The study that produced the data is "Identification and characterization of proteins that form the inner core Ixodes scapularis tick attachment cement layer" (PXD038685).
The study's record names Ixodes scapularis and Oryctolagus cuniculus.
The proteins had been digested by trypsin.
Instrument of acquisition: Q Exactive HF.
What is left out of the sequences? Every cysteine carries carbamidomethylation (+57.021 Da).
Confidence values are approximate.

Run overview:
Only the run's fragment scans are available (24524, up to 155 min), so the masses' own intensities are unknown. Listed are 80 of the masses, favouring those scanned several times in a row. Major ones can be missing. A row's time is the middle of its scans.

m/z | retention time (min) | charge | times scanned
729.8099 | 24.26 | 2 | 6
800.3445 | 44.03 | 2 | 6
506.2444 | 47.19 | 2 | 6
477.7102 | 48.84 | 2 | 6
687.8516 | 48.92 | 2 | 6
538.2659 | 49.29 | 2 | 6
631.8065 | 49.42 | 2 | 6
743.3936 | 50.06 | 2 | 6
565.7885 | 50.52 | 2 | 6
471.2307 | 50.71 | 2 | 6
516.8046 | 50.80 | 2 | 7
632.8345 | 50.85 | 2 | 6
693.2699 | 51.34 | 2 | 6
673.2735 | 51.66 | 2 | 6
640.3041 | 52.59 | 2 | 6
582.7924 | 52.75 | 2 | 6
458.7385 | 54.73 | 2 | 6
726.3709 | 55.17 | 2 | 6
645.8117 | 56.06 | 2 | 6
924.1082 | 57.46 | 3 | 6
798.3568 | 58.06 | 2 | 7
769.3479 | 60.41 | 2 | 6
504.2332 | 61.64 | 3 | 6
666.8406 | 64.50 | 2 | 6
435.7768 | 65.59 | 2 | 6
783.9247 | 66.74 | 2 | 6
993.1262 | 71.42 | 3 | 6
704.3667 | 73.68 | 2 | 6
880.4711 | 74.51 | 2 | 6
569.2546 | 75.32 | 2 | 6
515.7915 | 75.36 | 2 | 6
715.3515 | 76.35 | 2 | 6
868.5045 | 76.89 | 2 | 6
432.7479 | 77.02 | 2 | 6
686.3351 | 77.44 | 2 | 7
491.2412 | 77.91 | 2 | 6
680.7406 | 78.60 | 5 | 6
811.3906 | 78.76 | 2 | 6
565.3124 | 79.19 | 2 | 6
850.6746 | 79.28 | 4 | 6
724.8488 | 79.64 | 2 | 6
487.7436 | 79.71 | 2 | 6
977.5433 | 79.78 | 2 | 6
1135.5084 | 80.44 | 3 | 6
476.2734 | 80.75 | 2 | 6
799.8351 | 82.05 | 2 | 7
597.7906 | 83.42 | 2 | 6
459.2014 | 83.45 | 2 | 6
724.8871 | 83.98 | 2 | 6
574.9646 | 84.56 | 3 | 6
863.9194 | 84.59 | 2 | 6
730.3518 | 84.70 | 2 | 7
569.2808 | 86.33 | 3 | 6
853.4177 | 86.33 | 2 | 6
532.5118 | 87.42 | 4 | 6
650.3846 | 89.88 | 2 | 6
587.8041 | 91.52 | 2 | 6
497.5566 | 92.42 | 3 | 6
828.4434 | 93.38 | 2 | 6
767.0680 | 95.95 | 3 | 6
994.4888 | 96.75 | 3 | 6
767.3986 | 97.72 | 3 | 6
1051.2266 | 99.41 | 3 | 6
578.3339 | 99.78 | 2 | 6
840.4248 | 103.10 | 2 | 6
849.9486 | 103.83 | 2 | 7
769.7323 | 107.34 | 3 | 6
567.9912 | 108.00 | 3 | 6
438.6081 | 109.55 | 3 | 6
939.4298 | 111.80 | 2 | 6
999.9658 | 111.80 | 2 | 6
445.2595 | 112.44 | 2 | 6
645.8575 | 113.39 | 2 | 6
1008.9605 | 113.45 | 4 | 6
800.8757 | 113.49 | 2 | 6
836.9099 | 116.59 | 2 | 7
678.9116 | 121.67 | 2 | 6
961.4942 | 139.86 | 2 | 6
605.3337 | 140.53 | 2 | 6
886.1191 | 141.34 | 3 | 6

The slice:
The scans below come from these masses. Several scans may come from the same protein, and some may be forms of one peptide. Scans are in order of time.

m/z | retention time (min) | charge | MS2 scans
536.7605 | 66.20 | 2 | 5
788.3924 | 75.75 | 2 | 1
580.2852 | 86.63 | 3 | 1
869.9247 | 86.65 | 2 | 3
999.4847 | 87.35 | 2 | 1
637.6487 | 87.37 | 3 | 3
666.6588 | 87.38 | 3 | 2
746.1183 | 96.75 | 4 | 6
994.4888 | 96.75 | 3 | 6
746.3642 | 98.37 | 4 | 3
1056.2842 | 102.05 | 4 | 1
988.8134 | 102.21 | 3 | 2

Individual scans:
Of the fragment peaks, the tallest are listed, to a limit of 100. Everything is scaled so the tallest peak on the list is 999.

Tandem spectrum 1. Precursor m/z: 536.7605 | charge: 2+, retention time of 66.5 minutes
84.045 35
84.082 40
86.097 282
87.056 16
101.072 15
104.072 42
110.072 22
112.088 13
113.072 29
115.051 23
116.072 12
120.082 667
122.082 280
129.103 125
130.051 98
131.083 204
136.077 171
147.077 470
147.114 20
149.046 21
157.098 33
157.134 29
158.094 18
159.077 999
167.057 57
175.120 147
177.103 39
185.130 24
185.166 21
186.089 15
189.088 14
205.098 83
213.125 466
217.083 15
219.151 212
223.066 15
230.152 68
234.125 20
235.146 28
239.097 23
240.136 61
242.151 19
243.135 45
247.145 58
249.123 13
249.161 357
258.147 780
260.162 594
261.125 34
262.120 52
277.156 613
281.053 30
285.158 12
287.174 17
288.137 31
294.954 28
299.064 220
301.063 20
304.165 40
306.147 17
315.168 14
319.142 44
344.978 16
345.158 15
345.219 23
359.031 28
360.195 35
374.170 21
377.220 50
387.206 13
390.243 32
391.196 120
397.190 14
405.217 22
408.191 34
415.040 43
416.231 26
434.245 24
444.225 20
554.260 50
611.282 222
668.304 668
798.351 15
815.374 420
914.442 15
Proposed peptides:
#1 TGVFGGYSER (99%)
Identified fragments: Imm-E-H2O = 84.045; GG-CO internal = 87.056; Imm-R-NH3 = 112.088; GG internal = 115.051; Imm-F = 120.082; GV-CO internal = 129.103; a2 = 131.083; Imm-Y = 136.077; GV internal = 157.098; y1-NH3 = 158.094; b2 = 159.077; y1 = 175.120; FG-CO internal = 177.103; SE-CO internal = 189.088; FG internal = 205.098; SE internal = 217.083; VF-CO internal = 219.151; a3 = 230.152; b3-H2O = 240.136; VF internal = 247.145; b3 = 258.147; FGG internal = 262.120; y2 = 304.165; y5 2+ = 306.147; y3-NH3 = 374.170; a4 = 377.220; b4-H2O = 387.206; y3 = 391.196; b4 = 405.217; y7 2+ = 408.191; b5-H2O = 444.225; y4 = 554.260; y5 = 611.282; y6 = 668.304; y7-NH3 = 798.351; y7 = 815.374; y8 = 914.442

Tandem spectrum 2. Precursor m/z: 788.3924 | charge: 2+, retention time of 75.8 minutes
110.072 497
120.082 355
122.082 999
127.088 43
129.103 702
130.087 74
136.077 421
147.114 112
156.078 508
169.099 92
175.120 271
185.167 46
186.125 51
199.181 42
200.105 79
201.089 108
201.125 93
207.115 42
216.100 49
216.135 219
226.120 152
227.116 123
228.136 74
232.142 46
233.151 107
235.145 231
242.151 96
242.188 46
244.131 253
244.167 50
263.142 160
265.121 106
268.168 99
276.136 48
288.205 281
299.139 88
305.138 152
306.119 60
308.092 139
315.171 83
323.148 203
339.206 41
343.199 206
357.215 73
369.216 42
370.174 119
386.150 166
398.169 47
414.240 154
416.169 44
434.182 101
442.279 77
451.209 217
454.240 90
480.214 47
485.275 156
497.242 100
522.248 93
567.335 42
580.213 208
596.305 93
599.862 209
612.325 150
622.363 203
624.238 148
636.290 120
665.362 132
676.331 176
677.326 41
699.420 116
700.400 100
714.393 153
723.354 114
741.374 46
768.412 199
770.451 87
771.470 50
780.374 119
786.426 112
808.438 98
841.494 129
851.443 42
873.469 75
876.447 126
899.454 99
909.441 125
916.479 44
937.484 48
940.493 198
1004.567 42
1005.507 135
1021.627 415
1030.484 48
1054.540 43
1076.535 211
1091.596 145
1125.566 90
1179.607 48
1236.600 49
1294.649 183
Proposed peptides:
#1 ANHQANPEFLNLAH (99%)
Identified fragments: Imm-H = 110.072; Imm-F = 120.082; y1 = 156.078; y2 = 227.116; b3-H2O = 305.138; b3-NH3 = 306.119; b3 = 323.148; b4-NH3 = 434.182; b4 = 451.209; y4 = 454.240; b5 = 522.248; y5 = 567.335; b6 = 636.290; y6 = 714.393; y8 = 940.493; y9 = 1054.540; y10 = 1125.566; b11 = 1236.600

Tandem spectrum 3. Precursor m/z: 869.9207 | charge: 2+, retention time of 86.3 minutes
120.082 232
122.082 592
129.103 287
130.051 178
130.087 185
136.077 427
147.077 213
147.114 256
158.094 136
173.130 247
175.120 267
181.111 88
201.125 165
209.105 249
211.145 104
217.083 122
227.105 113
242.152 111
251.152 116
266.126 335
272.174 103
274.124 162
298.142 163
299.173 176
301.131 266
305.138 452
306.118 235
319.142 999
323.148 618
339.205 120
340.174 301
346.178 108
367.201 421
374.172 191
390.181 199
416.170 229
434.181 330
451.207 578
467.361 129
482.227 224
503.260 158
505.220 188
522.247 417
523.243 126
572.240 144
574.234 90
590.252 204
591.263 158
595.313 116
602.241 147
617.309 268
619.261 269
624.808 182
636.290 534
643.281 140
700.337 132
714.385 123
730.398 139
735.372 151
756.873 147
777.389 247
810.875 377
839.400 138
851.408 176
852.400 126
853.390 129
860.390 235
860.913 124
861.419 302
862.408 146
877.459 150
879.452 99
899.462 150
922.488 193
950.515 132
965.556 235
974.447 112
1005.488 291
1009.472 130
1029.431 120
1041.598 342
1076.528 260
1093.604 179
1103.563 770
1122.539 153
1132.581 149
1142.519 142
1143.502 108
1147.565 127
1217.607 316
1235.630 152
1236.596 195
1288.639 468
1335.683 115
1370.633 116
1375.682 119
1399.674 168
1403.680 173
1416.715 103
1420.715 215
Compared with scan 2, this peptide measures about 163.06 Da heavier. The peaks in common include that scan's b3, b4, b5, b6 and b11. Moved by the same mass: scan 2's y1 to 319.142 (y2 here), y2 to 390.181 (y3 here), y4 to 617.309 (y5 here), y5 to 730.398 (y6 here), y6 to 877.459 (y7 here).
Proposed peptides:
#1 ANHQANPEFLNLAHY (99%)
Identified fragments: Imm-F = 120.082; Imm-Y = 136.077; a2 = 158.094; AH-CO internal = 181.111; AH internal = 209.105; PE internal = 227.105; HQ internal = 266.126; NLA internal = 299.173; y2-H2O = 301.131; b3-H2O = 305.138; b3-NH3 = 306.118; y2 = 319.142; b3 = 323.148; PEF internal = 374.172; y3 = 390.181; b4-NH3 = 434.181; b4 = 451.207; y4 = 503.260; b5-NH3 = 505.220; b5 = 522.247; y5 = 617.309; b6-NH3 = 619.261; b6 = 636.290; y12-NH3 2+ = 700.337; PEFLNL internal = 714.385; y6 = 730.398; y13 2+ = 777.389; precursor-H2O 2+ = 860.913; precursor-NH3 2+ = 861.419; y7 = 877.459; b9 = 1009.472; y9 = 1103.563; b10 = 1122.539; y10 = 1217.607; b11 = 1236.596; y11 = 1288.639; y12-NH3 = 1399.674; b13-NH3 = 1403.680; y12 = 1416.715; b13 = 1420.715

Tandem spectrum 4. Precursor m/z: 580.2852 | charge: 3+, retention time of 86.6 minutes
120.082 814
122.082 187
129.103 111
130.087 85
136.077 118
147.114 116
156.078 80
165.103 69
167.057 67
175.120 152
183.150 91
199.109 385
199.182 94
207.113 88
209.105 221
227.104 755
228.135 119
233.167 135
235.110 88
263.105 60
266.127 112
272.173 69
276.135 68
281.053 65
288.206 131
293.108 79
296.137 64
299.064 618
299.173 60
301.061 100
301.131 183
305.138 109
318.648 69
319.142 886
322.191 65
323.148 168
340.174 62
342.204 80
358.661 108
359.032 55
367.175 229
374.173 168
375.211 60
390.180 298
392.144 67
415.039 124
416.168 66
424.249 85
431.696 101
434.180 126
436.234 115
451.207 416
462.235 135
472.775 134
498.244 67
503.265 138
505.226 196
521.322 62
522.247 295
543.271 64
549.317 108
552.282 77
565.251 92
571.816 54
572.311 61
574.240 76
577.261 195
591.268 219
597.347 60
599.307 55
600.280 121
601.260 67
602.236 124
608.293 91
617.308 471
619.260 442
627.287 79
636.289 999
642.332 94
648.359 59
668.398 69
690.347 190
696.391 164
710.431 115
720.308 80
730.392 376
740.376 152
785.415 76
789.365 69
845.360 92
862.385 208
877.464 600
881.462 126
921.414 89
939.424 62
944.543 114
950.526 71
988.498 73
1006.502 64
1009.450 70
Same neutral mass as scan 3, at another charge and at about the same time. Recurring here: scan 3's b6, b9, y2, y3, y4, y5, y6 and y7.
Proposed peptides:
#1 ANHQANPEFLNLAHY (99%)
Identified fragments: Imm-F = 120.082; Imm-Y = 136.077; PE-CO internal = 199.109; AH internal = 209.105; PE internal = 227.104; LN internal = 228.135; HQ internal = 266.127; NLA internal = 299.173; y2-H2O = 301.131; b3-H2O = 305.138; b6 2+ = 318.648; y2 = 319.142; LAH internal = 322.191; b3 = 323.148; b7-NH3 2+ = 358.661; b7 2+ = 367.175; PEF internal = 374.173; y3 = 390.180; b8 2+ = 431.696; b4-NH3 = 434.180; NLAH internal = 436.234; b4 = 451.207; y4 = 503.265; b9 2+ = 505.226; b5 = 522.247; y9 2+ = 552.282; y5-NH3 = 600.280; a6 = 608.293; y5 = 617.308; b6-NH3 = 619.260; b6 = 636.289; y6 = 730.392; b8-NH3 = 845.360; b8 = 862.385; y7 = 877.464; y8-H2O = 988.498; y8 = 1006.502; b9 = 1009.450

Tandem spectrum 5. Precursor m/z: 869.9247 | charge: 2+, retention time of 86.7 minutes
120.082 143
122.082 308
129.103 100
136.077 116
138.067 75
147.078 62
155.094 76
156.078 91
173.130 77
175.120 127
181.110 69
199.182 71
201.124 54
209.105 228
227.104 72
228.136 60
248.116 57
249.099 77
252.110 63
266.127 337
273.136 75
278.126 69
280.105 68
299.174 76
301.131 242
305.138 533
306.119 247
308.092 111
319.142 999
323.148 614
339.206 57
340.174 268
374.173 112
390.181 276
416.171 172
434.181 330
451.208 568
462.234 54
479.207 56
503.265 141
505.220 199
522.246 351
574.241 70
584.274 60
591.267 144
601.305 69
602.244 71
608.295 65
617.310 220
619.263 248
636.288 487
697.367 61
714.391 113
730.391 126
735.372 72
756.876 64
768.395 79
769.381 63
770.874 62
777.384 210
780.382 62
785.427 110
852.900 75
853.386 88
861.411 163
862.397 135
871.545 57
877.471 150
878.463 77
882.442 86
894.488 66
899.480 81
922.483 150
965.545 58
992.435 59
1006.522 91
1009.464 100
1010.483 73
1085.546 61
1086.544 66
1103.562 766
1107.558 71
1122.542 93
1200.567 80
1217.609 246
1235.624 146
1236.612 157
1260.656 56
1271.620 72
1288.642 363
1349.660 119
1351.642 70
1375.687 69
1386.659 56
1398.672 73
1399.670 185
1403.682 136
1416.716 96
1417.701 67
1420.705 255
Same neutral mass as scan 4, in a different charge state and at about the same time. Shared peaks include that scan's b8, b9, y2, y3, y4, y5, y6 and y7.
Proposed peptides:
#1 ANHQANPEFLNLAHY (99%)
Identified fragments: Imm-F = 120.082; Imm-Y = 136.077; AH-CO internal = 181.110; AH internal = 209.105; PE internal = 227.104; LN internal = 228.136; NH internal = 252.110; HQ internal = 266.127; NLA internal = 299.174; y2-H2O = 301.131; b3-H2O = 305.138; b3-NH3 = 306.119; y2 = 319.142; b3 = 323.148; PEF internal = 374.173; y3 = 390.181; b4-NH3 = 434.181; b4 = 451.208; y4 = 503.265; b5-NH3 = 505.220; b5 = 522.246; PEFLN internal = 601.305; a6 = 608.295; y5 = 617.310; b6-NH3 = 619.263; b6 = 636.288; PEFLNL internal = 714.391; y6 = 730.391; b14-NH3 2+ = 770.874; y13 2+ = 777.384; precursor-NH3 2+ = 861.411; b8 = 862.397; y7 = 877.471; b9-NH3 = 992.435; b9 = 1009.464; y9-H2O = 1085.546; y9-NH3 = 1086.544; y9 = 1103.562; b10 = 1122.542; y10-NH3 = 1200.567; y10 = 1217.609; y11-NH3 = 1271.620; y11 = 1288.642; b12 = 1349.660; y12-NH3 = 1399.670; b13-NH3 = 1403.682; y12 = 1416.716; b13 = 1420.705

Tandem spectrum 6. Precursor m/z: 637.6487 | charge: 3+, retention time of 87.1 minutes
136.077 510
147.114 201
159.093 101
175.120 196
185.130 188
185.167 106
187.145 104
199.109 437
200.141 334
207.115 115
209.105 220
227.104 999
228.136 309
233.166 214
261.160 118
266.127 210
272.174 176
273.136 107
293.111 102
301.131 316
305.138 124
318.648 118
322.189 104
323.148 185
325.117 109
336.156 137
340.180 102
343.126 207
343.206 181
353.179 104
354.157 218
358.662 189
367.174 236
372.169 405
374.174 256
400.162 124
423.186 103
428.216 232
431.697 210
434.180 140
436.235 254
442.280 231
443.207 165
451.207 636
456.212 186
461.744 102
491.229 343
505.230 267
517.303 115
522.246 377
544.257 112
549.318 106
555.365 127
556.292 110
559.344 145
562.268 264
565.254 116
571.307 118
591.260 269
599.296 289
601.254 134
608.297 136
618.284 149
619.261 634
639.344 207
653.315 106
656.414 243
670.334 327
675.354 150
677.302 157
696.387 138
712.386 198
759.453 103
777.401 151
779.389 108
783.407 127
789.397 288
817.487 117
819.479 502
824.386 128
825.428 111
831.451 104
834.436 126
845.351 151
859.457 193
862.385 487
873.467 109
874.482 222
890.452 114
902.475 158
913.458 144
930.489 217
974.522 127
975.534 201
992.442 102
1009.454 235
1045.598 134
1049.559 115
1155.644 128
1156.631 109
Relative to scan 5, the neutral mass is about 172.09 Da heavier. Recurring here: scan 5's b3, b4, b5, b8 and b9. Shifted by that mass: scan 5's y2 to 491.229 (y4 here), y3 to 562.268 (y5 here), y4 to 675.354 (y6 here), y5 to 789.397 (y7 here), y6 to 902.475 (y8 here).
Proposed peptides:
#1 ANHQANPEFLNLAHYAT (99%)
Identified fragments: Imm-Y = 136.077; b3-H2O = 305.138; b6 2+ = 318.648; LAH internal = 322.189; b3 = 323.148; y3-H2O = 336.156; b7-NH3 2+ = 358.662; b7 2+ = 367.174; AHY internal = 372.169; PEF internal = 374.174; b8-NH3 2+ = 423.186; b8 2+ = 431.697; b4-NH3 = 434.180; NLAH internal = 436.235; AHYA internal = 443.207; b4 = 451.207; y4 = 491.229; b9 2+ = 505.230; b5 = 522.246; y5-H2O = 544.257; y5 = 562.268; b6-H2O = 618.284; b6-NH3 = 619.261; y6 = 675.354; b14 2+ = 779.389; y7 = 789.397; b8-NH3 = 845.351; b8 = 862.385; y8 = 902.475; b9-NH3 = 992.442; b9 = 1009.454; y9 = 1049.559

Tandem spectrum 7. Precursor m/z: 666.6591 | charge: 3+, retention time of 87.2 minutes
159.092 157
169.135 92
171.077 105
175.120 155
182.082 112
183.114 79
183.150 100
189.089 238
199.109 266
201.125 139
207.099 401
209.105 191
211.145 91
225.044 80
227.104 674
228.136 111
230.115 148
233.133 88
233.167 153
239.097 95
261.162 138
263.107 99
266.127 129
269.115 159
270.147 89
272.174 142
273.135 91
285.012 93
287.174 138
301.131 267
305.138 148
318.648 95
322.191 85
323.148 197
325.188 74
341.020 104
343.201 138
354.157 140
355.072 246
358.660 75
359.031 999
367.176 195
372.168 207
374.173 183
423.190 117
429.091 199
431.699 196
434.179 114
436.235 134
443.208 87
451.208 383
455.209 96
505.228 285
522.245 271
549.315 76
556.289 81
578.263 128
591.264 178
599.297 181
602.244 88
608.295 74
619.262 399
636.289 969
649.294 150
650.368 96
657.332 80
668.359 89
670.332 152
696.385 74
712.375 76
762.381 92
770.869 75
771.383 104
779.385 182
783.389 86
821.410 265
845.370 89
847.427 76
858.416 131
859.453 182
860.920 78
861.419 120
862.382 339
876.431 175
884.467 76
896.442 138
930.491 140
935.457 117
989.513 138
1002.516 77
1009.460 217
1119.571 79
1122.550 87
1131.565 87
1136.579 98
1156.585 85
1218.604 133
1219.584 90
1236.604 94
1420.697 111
Relative to scan 6, this peptide measures about 87.03 Da heavier. The peaks in common include scan 6's b5, b6 2+, b7 2+, b8, b8 2+, b9, b9 2+ and b14 2+. Shifted by that mass: scan 6's y4 to 578.263 (y5 here), y5 to 649.294 (y6 here), y6 to 762.381 (y7 here), y7 to 876.431 (y8 here), y8 to 989.513 (y9 here).
Proposed peptides:
#1 ANHQANPEFLNLAHYATS (99%)
Identified fragments: y2-H2O = 189.089; y2 = 207.099; b3-H2O = 305.138; b6 2+ = 318.648; LAH internal = 322.191; b3 = 323.148; b7-NH3 2+ = 358.660; b7 2+ = 367.176; AHY internal = 372.168; PEF internal = 374.173; y4-H2O = 423.190; b8 2+ = 431.699; b4-NH3 = 434.179; NLAH internal = 436.235; AHYA internal = 443.208; b4 = 451.208; b9 2+ = 505.228; b5 = 522.245; y5 = 578.263; a6 = 608.295; b6-NH3 = 619.262; b6 = 636.289; y6 = 649.294; y7 = 762.381; b14-NH3 2+ = 770.869; b14 2+ = 779.385; b8-NH3 = 845.370; y8-H2O = 858.416; b15 2+ = 860.920; b15 2+ isotope = 861.419; b8 = 862.382; y8 = 876.431; b16 2+ = 896.442; y9 = 989.513; b9 = 1009.460; y10-NH3 = 1119.571; b10 = 1122.550; y10 = 1136.579; b11 = 1236.604; b13 = 1420.697

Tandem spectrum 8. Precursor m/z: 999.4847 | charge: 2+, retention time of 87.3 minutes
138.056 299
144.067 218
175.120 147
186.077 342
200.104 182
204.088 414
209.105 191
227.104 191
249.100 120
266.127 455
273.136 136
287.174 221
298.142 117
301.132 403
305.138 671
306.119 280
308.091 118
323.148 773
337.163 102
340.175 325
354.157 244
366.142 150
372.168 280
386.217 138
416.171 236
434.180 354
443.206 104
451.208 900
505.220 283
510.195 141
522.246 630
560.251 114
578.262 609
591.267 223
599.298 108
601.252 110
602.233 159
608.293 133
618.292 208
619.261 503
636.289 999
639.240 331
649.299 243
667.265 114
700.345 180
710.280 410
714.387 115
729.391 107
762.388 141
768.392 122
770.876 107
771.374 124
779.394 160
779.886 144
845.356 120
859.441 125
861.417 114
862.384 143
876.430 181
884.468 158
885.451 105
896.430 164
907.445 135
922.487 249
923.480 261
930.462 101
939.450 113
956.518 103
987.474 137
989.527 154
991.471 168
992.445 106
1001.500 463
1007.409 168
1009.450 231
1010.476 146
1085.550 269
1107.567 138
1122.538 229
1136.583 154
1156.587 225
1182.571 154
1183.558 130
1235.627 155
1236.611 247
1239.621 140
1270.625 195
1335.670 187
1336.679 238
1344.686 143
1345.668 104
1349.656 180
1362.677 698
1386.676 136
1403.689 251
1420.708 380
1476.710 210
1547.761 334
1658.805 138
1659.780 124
The same neutral mass as scan 7, in a different charge state and at about the same time. Shared peaks include that scan's b13, b14 2+, b16 2+, y5, y6, y7, y8 and y10.
Proposed peptides:
#1 ANHQANPEFLNLAHYATS (99%)
Identified fragments: QA internal = 200.104; AH internal = 209.105; PE internal = 227.104; HQ internal = 266.127; HY-CO internal = 273.136; HY internal = 301.132; b3-H2O = 305.138; b3-NH3 = 306.119; b3 = 323.148; HQA internal = 337.163; AHY internal = 372.168; b4-NH3 = 434.180; AHYA internal = 443.206; b4 = 451.208; b5-NH3 = 505.220; b5 = 522.246; y5-H2O = 560.251; y5 = 578.262; a6 = 608.293; b6-NH3 = 619.261; b6 = 636.289; y6 = 649.299; PEFLNL internal = 714.387; y7 = 762.388; b14-NH3 2+ = 770.876; b14-NH3 2+ isotope = 771.374; b14 2+ = 779.394; b8-NH3 = 845.356; b8 = 862.384; y8 = 876.430; b16 2+ = 896.430; b9 = 1009.450; b10 = 1122.538; y10 = 1136.583; b12 = 1349.656; y12 = 1362.677; b13-NH3 = 1403.689; b13 = 1420.708; y13 = 1476.710; y14 = 1547.761; y15-NH3 = 1658.805

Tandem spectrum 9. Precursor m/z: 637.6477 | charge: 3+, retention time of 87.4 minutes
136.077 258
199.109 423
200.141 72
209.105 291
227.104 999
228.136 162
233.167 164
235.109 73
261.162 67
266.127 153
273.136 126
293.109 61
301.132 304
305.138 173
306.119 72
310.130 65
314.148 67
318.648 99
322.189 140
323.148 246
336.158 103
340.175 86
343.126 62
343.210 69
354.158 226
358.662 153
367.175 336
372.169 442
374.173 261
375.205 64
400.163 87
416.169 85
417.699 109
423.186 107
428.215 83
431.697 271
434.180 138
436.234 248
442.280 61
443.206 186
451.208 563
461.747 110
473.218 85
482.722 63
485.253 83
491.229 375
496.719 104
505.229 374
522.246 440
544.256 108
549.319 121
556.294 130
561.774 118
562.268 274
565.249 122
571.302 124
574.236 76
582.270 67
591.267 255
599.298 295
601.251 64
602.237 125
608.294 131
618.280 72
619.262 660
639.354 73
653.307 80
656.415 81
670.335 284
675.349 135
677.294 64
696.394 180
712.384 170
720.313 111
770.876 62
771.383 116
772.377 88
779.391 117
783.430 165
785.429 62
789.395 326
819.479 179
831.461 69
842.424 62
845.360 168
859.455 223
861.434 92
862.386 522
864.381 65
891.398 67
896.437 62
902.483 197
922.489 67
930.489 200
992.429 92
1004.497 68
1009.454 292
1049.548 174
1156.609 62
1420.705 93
The same precursor as scan 6 and at about the same time. Shared peaks include scan 6's b9 2+, b14 2+, y4, y5, y6, y7, y8 and y9.
Proposed peptides:
#1 ANHQANPEFLNLAHYAT (99%)
Identified fragments: Imm-Y = 136.077; PE-CO internal = 199.109; LN-CO internal = 200.141; AH internal = 209.105; PE internal = 227.104; LN internal = 228.136; FL-CO internal = 233.167; YA internal = 235.109; FL internal = 261.162; HQ internal = 266.127; HY-CO internal = 273.136; HY internal = 301.132; b3-H2O = 305.138; b3-NH3 = 306.119; QAN internal = 314.148; b6 2+ = 318.648; LAH internal = 322.189; b3 = 323.148; y3-H2O = 336.158; b7-NH3 2+ = 358.662; b7 2+ = 367.175; AHY internal = 372.169; PEF internal = 374.173; FLN internal = 375.205; b8-NH3 2+ = 423.186; b8 2+ = 431.697; b4-NH3 = 434.180; NLAH internal = 436.234; AHYA internal = 443.206; b4 = 451.208; y4-H2O = 473.218; LAHY internal = 485.253; y4 = 491.229; b9-NH3 2+ = 496.719; b9 2+ = 505.229; b5 = 522.246; y5-H2O = 544.256; b10 2+ = 561.774; y5 = 562.268; b6-H2O = 618.280; b6-NH3 = 619.262; y6 = 675.349; b14-NH3 2+ = 770.876; y7-H2O = 771.383; b14 2+ = 779.391; y7 = 789.395; b8-NH3 = 845.360; b8 = 862.386; b16 2+ = 896.437; y8 = 902.483; b9-NH3 = 992.429; b9 = 1009.454; y9 = 1049.548; b13 = 1420.705

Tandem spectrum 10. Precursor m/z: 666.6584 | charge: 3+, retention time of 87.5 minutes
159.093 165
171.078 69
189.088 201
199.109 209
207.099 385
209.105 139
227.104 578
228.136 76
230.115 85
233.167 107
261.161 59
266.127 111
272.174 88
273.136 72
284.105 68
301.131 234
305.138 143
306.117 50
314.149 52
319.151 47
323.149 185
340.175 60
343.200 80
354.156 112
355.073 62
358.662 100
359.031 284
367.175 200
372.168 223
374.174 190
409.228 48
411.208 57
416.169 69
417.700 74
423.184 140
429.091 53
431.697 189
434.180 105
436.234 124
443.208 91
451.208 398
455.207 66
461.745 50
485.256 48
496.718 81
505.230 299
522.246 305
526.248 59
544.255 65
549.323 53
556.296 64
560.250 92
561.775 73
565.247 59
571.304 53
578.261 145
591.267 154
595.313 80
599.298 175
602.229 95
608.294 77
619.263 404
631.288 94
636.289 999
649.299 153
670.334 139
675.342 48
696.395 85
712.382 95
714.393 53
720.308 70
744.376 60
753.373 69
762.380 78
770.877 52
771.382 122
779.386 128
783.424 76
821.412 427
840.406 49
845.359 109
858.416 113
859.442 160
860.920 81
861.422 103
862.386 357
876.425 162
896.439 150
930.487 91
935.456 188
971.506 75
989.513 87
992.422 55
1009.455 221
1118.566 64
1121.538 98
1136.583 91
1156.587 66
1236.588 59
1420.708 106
The same neutral mass as scan 8, at another charge and at about the same time. The peaks in common include that scan's b13, b14 2+, b16 2+, y5, y6, y7, y8 and y10.
Proposed peptides:
#1 ANHQANPEFLNLAHYATS (99%)
Identified fragments: y2-H2O = 189.088; PE-CO internal = 199.109; y2 = 207.099; AH internal = 209.105; PE internal = 227.104; LN internal = 228.136; FL-CO internal = 233.167; FL internal = 261.161; HQ internal = 266.127; HY-CO internal = 273.136; HY internal = 301.131; b3-H2O = 305.138; QAN internal = 314.149; b3 = 323.149; b7-NH3 2+ = 358.662; b7 2+ = 367.175; AHY internal = 372.168; PEF internal = 374.174; b8 2+ = 431.697; b4-NH3 = 434.180; NLAH internal = 436.234; AHYA internal = 443.208; b4 = 451.208; LAHY internal = 485.256; b9-NH3 2+ = 496.718; b9 2+ = 505.230; b5 = 522.246; y5-H2O = 560.250; b10 2+ = 561.775; y5 = 578.261; a6 = 608.294; b6-NH3 = 619.263; y6-H2O = 631.288; b6 = 636.289; y6 = 649.299; b12 2+ = 675.342; y7-H2O = 744.376; y7 = 762.380; b14-NH3 2+ = 770.877; b14 2+ = 779.386; b8-NH3 = 845.359; y8-H2O = 858.416; b15 2+ = 860.920; b15 2+ isotope = 861.422; b8 = 862.386; y8 = 876.425; b16 2+ = 896.439; y9-H2O = 971.506; y9 = 989.513; b9-NH3 = 992.422; b9 = 1009.455; y10-H2O = 1118.566; y10 = 1136.583; b11 = 1236.588; b13 = 1420.708

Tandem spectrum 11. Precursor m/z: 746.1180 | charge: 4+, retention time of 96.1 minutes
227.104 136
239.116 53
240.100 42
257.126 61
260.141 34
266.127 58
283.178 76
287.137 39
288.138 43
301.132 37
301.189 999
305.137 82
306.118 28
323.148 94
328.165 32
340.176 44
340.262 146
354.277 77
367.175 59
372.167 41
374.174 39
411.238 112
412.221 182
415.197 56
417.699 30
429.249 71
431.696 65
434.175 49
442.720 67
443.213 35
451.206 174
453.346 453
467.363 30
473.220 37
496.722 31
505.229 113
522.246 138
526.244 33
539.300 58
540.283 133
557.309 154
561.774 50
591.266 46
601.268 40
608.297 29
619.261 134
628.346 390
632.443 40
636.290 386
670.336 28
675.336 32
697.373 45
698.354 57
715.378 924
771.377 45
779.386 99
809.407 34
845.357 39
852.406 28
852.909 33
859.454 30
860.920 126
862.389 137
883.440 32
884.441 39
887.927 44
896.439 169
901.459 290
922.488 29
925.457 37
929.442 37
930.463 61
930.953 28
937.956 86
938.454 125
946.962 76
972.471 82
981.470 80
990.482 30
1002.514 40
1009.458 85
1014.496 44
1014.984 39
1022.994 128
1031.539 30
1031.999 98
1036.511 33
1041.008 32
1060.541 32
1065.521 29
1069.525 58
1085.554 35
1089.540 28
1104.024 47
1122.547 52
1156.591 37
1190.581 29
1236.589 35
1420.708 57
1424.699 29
Against scan 7, this peptide measures about 983.49 Da heavier. The peaks in common include scan 7's b9, b9 2+, b10, b11, b13, b14 2+, b15 2+ and b16 2+. Shifted by that mass: scan 7's y2 to 1190.581 (y11 here).
Proposed peptides:
#1 ANHQANPEFLNLAHYATSTWSAQQPGK (99%)
Identified fragments: PE internal = 227.104; QQ internal = 257.126; TW-CO internal = 260.141; HQ internal = 266.127; y3-H2O = 283.178; SAQ internal = 287.137; TW internal = 288.138; HY internal = 301.132; y3 = 301.189; b3-H2O = 305.137; b3-NH3 = 306.118; b3 = 323.148; AQQ internal = 328.165; b7 2+ = 367.175; AHY internal = 372.167; PEF internal = 374.174; y4-H2O = 411.238; y4-NH3 = 412.221; SAQQ internal = 415.197; y4 = 429.249; b8 2+ = 431.696; y8-NH3 2+ = 442.720; b4 = 451.206; HYAT internal = 473.220; b9-NH3 2+ = 496.722; b9 2+ = 505.229; b5 = 522.246; y5-NH3 = 540.283; y5 = 557.309; b10 2+ = 561.774; a6 = 608.297; b6-NH3 = 619.261; y6 = 628.346; b6 = 636.290; b12 2+ = 675.336; y7-H2O = 697.373; y7-NH3 = 698.354; y7 = 715.378; b14 2+ = 779.386; b8-NH3 = 845.357; b15-NH3 2+ = 852.406; b15-NH3 2+ isotope = 852.909; b15 2+ = 860.920; b8 = 862.389; y8-NH3 = 884.441; b16-NH3 2+ = 887.927; b16 2+ = 896.439; y8 = 901.459; y17 2+ = 930.463; b17-H2O 2+ = 937.956; b17-NH3 2+ = 938.454; b17 2+ = 946.962; b18-H2O 2+ = 981.470; b18 2+ = 990.482; y9 = 1002.514; b9 = 1009.458; b19-H2O 2+ = 1031.999; b19 2+ = 1041.008; y19 2+ = 1060.541; y10 = 1089.540; b10 = 1122.547; y11 = 1190.581; b11 = 1236.589; b13 = 1420.708; y13 = 1424.699

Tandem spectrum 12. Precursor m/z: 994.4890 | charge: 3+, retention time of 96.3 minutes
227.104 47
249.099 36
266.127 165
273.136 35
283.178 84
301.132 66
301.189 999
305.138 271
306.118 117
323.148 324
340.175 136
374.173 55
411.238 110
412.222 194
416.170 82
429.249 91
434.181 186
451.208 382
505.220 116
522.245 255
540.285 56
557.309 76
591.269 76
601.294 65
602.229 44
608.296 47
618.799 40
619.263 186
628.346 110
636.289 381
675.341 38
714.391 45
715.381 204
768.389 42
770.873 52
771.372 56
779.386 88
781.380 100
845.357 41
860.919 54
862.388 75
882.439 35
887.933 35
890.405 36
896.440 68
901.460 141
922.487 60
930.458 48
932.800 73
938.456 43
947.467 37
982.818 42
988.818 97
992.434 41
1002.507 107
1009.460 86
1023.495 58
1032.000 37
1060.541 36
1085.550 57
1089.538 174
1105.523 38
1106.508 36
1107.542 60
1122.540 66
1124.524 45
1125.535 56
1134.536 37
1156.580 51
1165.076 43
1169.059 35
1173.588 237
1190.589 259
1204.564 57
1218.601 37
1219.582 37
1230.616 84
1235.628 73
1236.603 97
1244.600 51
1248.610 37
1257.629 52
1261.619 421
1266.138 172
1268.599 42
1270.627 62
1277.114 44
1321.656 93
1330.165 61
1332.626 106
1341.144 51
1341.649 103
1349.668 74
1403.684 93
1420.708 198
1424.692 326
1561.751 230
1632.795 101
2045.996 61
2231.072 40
Same neutral mass as scan 11, at another charge and at about the same time. The peaks in common include scan 11's y7, y8, y9, y10, y11, y13, y17 2+ and y19 2+.
Proposed peptides:
#1 ANHQANPEFLNLAHYATSTWSAQQPGK (99%)
Identified fragments: PE internal = 227.104; HQ internal = 266.127; HY-CO internal = 273.136; y3-H2O = 283.178; HY internal = 301.132; y3 = 301.189; b3-H2O = 305.138; b3-NH3 = 306.118; b3 = 323.148; PEF internal = 374.173; y4-H2O = 411.238; y4-NH3 = 412.222; y4 = 429.249; b4-NH3 = 434.181; b4 = 451.208; b5-NH3 = 505.220; b5 = 522.245; y5-NH3 = 540.285; y5 = 557.309; a6 = 608.296; b11 2+ = 618.799; b6-NH3 = 619.263; y6 = 628.346; b6 = 636.289; b12 2+ = 675.341; PEFLNL internal = 714.391; y7 = 715.381; b14-NH3 2+ = 770.873; b14-NH3 2+ isotope = 771.372; b14 2+ = 779.386; y14 2+ = 781.380; b8-NH3 = 845.357; b15 2+ = 860.919; b8 = 862.388; b16-NH3 2+ = 887.933; b16 2+ = 896.440; y8 = 901.460; y17 2+ = 930.458; y25 3+ = 932.800; b17-NH3 2+ = 938.456; precursor-NH3 3+ = 988.818; b9-NH3 = 992.434; y9 = 1002.507; b9 = 1009.460; b19-H2O 2+ = 1032.000; y19 2+ = 1060.541; y10 = 1089.538; b10-NH3 = 1105.523; b10 = 1122.540; b20-NH3 2+ = 1125.535; y21-NH3 2+ = 1165.076; y21 2+ = 1173.588; y11 = 1190.589; b22-NH3 2+ = 1204.564; y22 2+ = 1230.616; y12-NH3 = 1244.600; y12 = 1261.619; y23 2+ = 1266.138; b23-NH3 2+ = 1268.599; b23 2+ = 1277.114; y24-NH3 2+ = 1321.656; y24 2+ = 1330.165; b24 2+ = 1341.144; b24 2+ isotope = 1341.649; b12 = 1349.668; b13-NH3 = 1403.684; b13 = 1420.708; y13 = 1424.692; y14 = 1561.751; y15 = 1632.795

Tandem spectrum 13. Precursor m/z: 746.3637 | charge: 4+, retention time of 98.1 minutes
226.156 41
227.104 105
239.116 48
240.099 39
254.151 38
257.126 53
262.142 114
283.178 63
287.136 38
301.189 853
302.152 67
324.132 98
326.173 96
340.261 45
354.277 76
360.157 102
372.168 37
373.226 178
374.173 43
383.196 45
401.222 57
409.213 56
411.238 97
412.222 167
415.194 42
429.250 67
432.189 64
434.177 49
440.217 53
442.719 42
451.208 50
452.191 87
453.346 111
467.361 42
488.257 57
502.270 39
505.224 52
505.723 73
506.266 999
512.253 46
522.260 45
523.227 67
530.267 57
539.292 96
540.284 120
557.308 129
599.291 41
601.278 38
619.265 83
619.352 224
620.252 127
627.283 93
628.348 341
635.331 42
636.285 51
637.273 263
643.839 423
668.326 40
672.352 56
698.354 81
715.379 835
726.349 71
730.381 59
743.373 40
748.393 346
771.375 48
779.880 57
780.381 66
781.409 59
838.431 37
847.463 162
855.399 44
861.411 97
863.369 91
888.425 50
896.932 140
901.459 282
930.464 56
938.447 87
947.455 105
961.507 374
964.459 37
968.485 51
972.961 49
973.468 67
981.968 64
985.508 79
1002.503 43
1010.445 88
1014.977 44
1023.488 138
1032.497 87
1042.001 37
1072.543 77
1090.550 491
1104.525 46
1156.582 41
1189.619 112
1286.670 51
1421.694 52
Relative to scan 12, this peptide measures about 0.98 Da heavier. Shared peaks include that scan's y3, y4, y5, y6, y7, y8, y9 and y17 2+. Shifted by that mass: that scan's b3 to 324.132, b4 to 452.191, b5 to 523.227, b6 to 637.273, b8 to 863.369.
Proposed peptides:
#1 AN(+0.98)HQANPEFLNLAHYATSTWSAQQPGK (95%)
Identified fragments: PE internal = 227.104; QQ internal = 257.126; y3-H2O = 283.178; SAQ internal = 287.136; y3 = 301.189; b3 = 324.132; AHY internal = 372.168; PEF internal = 374.173; y4-H2O = 411.238; y4-NH3 = 412.222; SAQQ internal = 415.194; y4 = 429.250; b8 2+ = 432.189; b4-H2O = 434.177; y8-NH3 2+ = 442.719; HQAN internal = 451.208; b4 = 452.191; b5-H2O = 505.224; b9 2+ = 505.723; b5 = 523.227; y5-NH3 = 540.284; y5 = 557.308; b6-H2O = 619.265; b6-NH3 = 620.252; y6 = 628.348; b6 = 637.273; y7-NH3 = 698.354; y7 = 715.379; b14-NH3 2+ = 771.375; b14 2+ = 779.880; b14 2+ isotope = 780.381; b15 2+ = 861.411; b8 = 863.369; b16-NH3 2+ = 888.425; b16 2+ = 896.932; y8 = 901.459; y17 2+ = 930.464; b17-H2O 2+ = 938.447; b17 2+ = 947.455; b18-H2O 2+ = 981.968; y9 = 1002.503; b9 = 1010.445; b19-H2O 2+ = 1032.497; b13 = 1421.694

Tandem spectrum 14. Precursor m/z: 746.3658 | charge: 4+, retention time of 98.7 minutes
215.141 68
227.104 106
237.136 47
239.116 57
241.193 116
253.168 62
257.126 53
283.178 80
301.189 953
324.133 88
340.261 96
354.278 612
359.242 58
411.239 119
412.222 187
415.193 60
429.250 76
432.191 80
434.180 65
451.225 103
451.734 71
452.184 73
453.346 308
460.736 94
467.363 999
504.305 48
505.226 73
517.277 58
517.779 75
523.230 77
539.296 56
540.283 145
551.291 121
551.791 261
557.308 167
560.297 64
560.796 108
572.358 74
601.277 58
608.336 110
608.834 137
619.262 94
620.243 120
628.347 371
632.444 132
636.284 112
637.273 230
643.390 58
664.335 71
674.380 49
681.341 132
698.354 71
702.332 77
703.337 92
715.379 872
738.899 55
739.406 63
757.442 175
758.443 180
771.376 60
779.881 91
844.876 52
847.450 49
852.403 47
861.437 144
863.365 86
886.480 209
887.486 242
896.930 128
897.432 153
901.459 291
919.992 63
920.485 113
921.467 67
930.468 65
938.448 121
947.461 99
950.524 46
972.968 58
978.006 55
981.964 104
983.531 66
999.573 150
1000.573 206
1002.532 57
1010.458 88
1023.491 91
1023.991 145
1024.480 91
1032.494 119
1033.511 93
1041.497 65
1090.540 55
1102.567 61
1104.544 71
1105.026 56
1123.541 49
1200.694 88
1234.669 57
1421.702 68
Same precursor as scan 13. Recurring here: that scan's b17 2+, y3, y4, y5, y6, y7, y8 and y17 2+.
Proposed peptides:
#1 AN(+0.98)HQANPEFLNLAHYATSTWSAQQPGK (95%)
Identified fragments: y3-H2O = 283.178; y3 = 301.189; b3 = 324.133; y4-H2O = 411.239; y4-NH3 = 412.222; y4 = 429.250; b8 2+ = 432.191; b4-H2O = 434.180; b5-H2O = 505.226; b5 = 523.230; y5-NH3 = 540.283; y5 = 557.308; b6-H2O = 619.262; b6-NH3 = 620.243; y6 = 628.347; b6 = 637.273; y7-NH3 = 698.354; y7 = 715.379; b14-NH3 2+ = 771.376; b14 2+ = 779.881; b15-H2O 2+ = 852.403; b8 = 863.365; b16 2+ = 896.930; b16 2+ isotope = 897.432; y8 = 901.459; y17-H2O 2+ = 921.467; y17 2+ = 930.468; b17-H2O 2+ = 938.448; b17 2+ = 947.461; y18-H2O 2+ = 978.006; b18-H2O 2+ = 981.964; b19-H2O 2+ = 1032.494; b19 2+ = 1041.497; b13 = 1421.702

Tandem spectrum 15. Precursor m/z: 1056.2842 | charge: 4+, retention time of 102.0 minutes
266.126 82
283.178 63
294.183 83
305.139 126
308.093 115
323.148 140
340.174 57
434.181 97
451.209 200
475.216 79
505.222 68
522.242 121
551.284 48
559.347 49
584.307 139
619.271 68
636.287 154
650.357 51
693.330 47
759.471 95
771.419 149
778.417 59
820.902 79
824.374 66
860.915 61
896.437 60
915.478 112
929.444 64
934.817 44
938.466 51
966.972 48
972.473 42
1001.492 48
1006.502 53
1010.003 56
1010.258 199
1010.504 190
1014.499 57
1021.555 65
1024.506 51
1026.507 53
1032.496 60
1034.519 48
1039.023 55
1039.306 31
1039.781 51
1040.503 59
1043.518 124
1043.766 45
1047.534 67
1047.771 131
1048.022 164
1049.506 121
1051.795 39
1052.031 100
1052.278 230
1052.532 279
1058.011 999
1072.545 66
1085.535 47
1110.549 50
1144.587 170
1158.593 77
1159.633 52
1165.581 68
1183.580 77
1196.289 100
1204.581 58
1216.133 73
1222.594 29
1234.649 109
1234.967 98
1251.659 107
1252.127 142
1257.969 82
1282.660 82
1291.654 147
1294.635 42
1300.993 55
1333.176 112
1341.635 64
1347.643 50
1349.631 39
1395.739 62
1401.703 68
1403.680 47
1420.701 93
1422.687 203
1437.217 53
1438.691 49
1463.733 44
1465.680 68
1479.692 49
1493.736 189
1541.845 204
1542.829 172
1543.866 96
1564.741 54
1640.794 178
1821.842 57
Compared with scan 12, this peptide measures about 1240.66 Da heavier. The peaks in common include scan 12's b3, b4, b5, b6, b13, b15 2+ and b16 2+. Shifted by that mass, divided by the ion's charge: that scan's y3 to 1541.845 (y14 here), y14 2+ to 1401.703 (y25 2+ here).
Proposed peptides:
#1 ANHQANPEFLNLAHYATSTWSAQQPGKTHFDTVAEVLK (90%)
Identified fragments: PGK internal = 283.178; b3-H2O = 305.139; b3 = 323.148; b4-NH3 = 434.181; b4 = 451.209; b9 2+ = 505.222; b5 = 522.242; y5 = 559.347; b6 = 636.287; y7 = 759.471; y14 2+ = 771.419; b15 2+ = 860.915; b16 2+ = 896.437; y25 3+ = 934.817; y36 4+ = 1010.003; y36 4+ isotope = 1010.258; y36 4+ 2nd isotope = 1010.504; y9 = 1021.555; b19-NH3 2+ = 1032.496; precursor-NH3 4+ = 1052.031; precursor-NH3 4+ isotope = 1052.278; precursor-NH3 4+ 2nd isotope = 1052.532; y10 = 1158.593; y21 2+ = 1165.581; y32 3+ = 1196.289; y22 2+ = 1216.133; y23 2+ = 1251.659; y34 3+ = 1257.969; y24 2+ = 1333.176; y25 2+ = 1401.703; b13-NH3 = 1403.680; b13 = 1420.701; y26 2+ = 1437.217; y27 2+ = 1493.736; y14 = 1541.845

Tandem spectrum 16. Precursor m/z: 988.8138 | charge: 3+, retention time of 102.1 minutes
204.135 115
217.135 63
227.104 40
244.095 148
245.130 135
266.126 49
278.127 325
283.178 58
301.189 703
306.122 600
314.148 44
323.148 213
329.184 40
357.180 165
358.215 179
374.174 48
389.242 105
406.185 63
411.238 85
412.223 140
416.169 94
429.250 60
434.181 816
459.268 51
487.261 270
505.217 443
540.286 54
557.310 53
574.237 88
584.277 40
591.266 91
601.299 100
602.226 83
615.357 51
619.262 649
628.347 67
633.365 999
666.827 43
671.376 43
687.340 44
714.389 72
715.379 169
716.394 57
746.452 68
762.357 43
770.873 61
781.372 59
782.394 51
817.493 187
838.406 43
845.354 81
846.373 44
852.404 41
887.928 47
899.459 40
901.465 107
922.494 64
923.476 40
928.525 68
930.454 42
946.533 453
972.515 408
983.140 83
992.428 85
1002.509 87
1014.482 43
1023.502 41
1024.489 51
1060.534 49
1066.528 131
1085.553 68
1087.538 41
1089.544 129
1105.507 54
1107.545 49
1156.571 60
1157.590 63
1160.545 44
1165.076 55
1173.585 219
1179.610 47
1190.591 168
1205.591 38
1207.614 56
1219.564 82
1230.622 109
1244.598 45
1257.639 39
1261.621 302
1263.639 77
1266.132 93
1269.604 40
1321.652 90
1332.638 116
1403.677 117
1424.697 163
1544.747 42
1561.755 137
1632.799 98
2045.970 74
Proposed peptides:
#1 ANHQ(-17.03)ANPEFLNLAHYATSTWSAQQPGK (45%)
#2 AN(-17.03)HQANPEFLNLAHYATSTWSAQQPGK (25%)
#3 something else (30%)
The fragments leave the site open.
Identified fragments (first sequence): y2 = 204.135; PE internal = 227.104; y3-H2O = 283.178; y3 = 301.189; b3-NH3 = 306.122; b3 = 323.148; PEF internal = 374.174; a4 = 406.185; y4-H2O = 411.238; y4-NH3 = 412.223; b4-H2O = 416.169; y4 = 429.250; b4 = 434.181; PEFL internal = 487.261; b5 = 505.217; y5-NH3 = 540.286; y5 = 557.310; a6 = 591.266; PEFLN internal = 601.299; b6-NH3 = 602.226; b6 = 619.262; y6 = 628.347; b12 2+ = 666.827; PEFLNL internal = 714.389; y7 = 715.379; b14-NH3 2+ = 762.357; b14 2+ = 770.873; y14 2+ = 781.372; b8 = 845.354; b15 2+ = 852.404; b16 2+ = 887.928; y8 = 901.465; y17 2+ = 930.454; precursor-NH3 3+ = 983.140; b9 = 992.428; y9 = 1002.509; b19-H2O 2+ = 1023.502; y19 2+ = 1060.534; y10 = 1089.544; b10 = 1105.507; b21-NH3 2+ = 1160.545; y21-NH3 2+ = 1165.076; y21 2+ = 1173.585; y11 = 1190.591; b11 = 1219.564; y22 2+ = 1230.622; y12-NH3 = 1244.598; y23-NH3 2+ = 1257.639; y12 = 1261.621; y23 2+ = 1266.132; y24 2+ = 1321.652; b12 = 1332.638; b13 = 1403.677; y13 = 1424.697; y14-NH3 = 1544.747; y14 = 1561.755; y15 = 1632.799; b19-H2O = 2045.970

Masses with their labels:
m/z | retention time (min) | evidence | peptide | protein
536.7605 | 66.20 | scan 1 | TGVFGGYSER | IscW_ISCW018603 (or a close relative)
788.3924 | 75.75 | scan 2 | ANHQANPEFLNLAH | IscW_ISCW018603 (or a close relative)
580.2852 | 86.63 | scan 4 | ANHQANPEFLNLAHY | IscW_ISCW018603 (or a close relative)
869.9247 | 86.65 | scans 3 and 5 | ANHQANPEFLNLAHY | IscW_ISCW018603 (or a close relative)
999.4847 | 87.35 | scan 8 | ANHQANPEFLNLAHYATS | IscW_ISCW018603 (or a close relative)
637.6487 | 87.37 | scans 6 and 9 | ANHQANPEFLNLAHYAT | IscW_ISCW018603 (or a close relative)
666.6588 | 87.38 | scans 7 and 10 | ANHQANPEFLNLAHYATS | IscW_ISCW018603 (or a close relative)
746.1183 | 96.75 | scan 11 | ANHQANPEFLNLAHYATSTWSAQQPGK | IscW_ISCW018603 (or a close relative)
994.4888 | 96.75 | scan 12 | ANHQANPEFLNLAHYATSTWSAQQPGK | IscW_ISCW018603 (or a close relative)
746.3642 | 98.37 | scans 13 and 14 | AN(+0.98)HQANPEFLNLAHYATSTWSAQQPGK | IscW_ISCW018603 (or a close relative)
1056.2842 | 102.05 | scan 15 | ANHQANPEFLNLAHYATSTWSAQQPGKTHFDTVAEVLK | IscW_ISCW018603
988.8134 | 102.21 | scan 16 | ANHQ(-17.03)ANPEFLNLAHYATSTWSAQQPGK (only a guess) | IscW_ISCW018603 (or a close relative), if the peptide is right

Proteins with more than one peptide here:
- Scans 1, 2, 3, 4, 5, 6, 7, 8, 9, 10, 11, 12, 13, 14 and 15: 7 peptides of Salivary cystatin-L (IscW_ISCW018603, B7PKZ2). These scans cover residues 20-67 of its 133 residues. 6 of the peptides could also come from a close relative. Scan 16 may belong here too.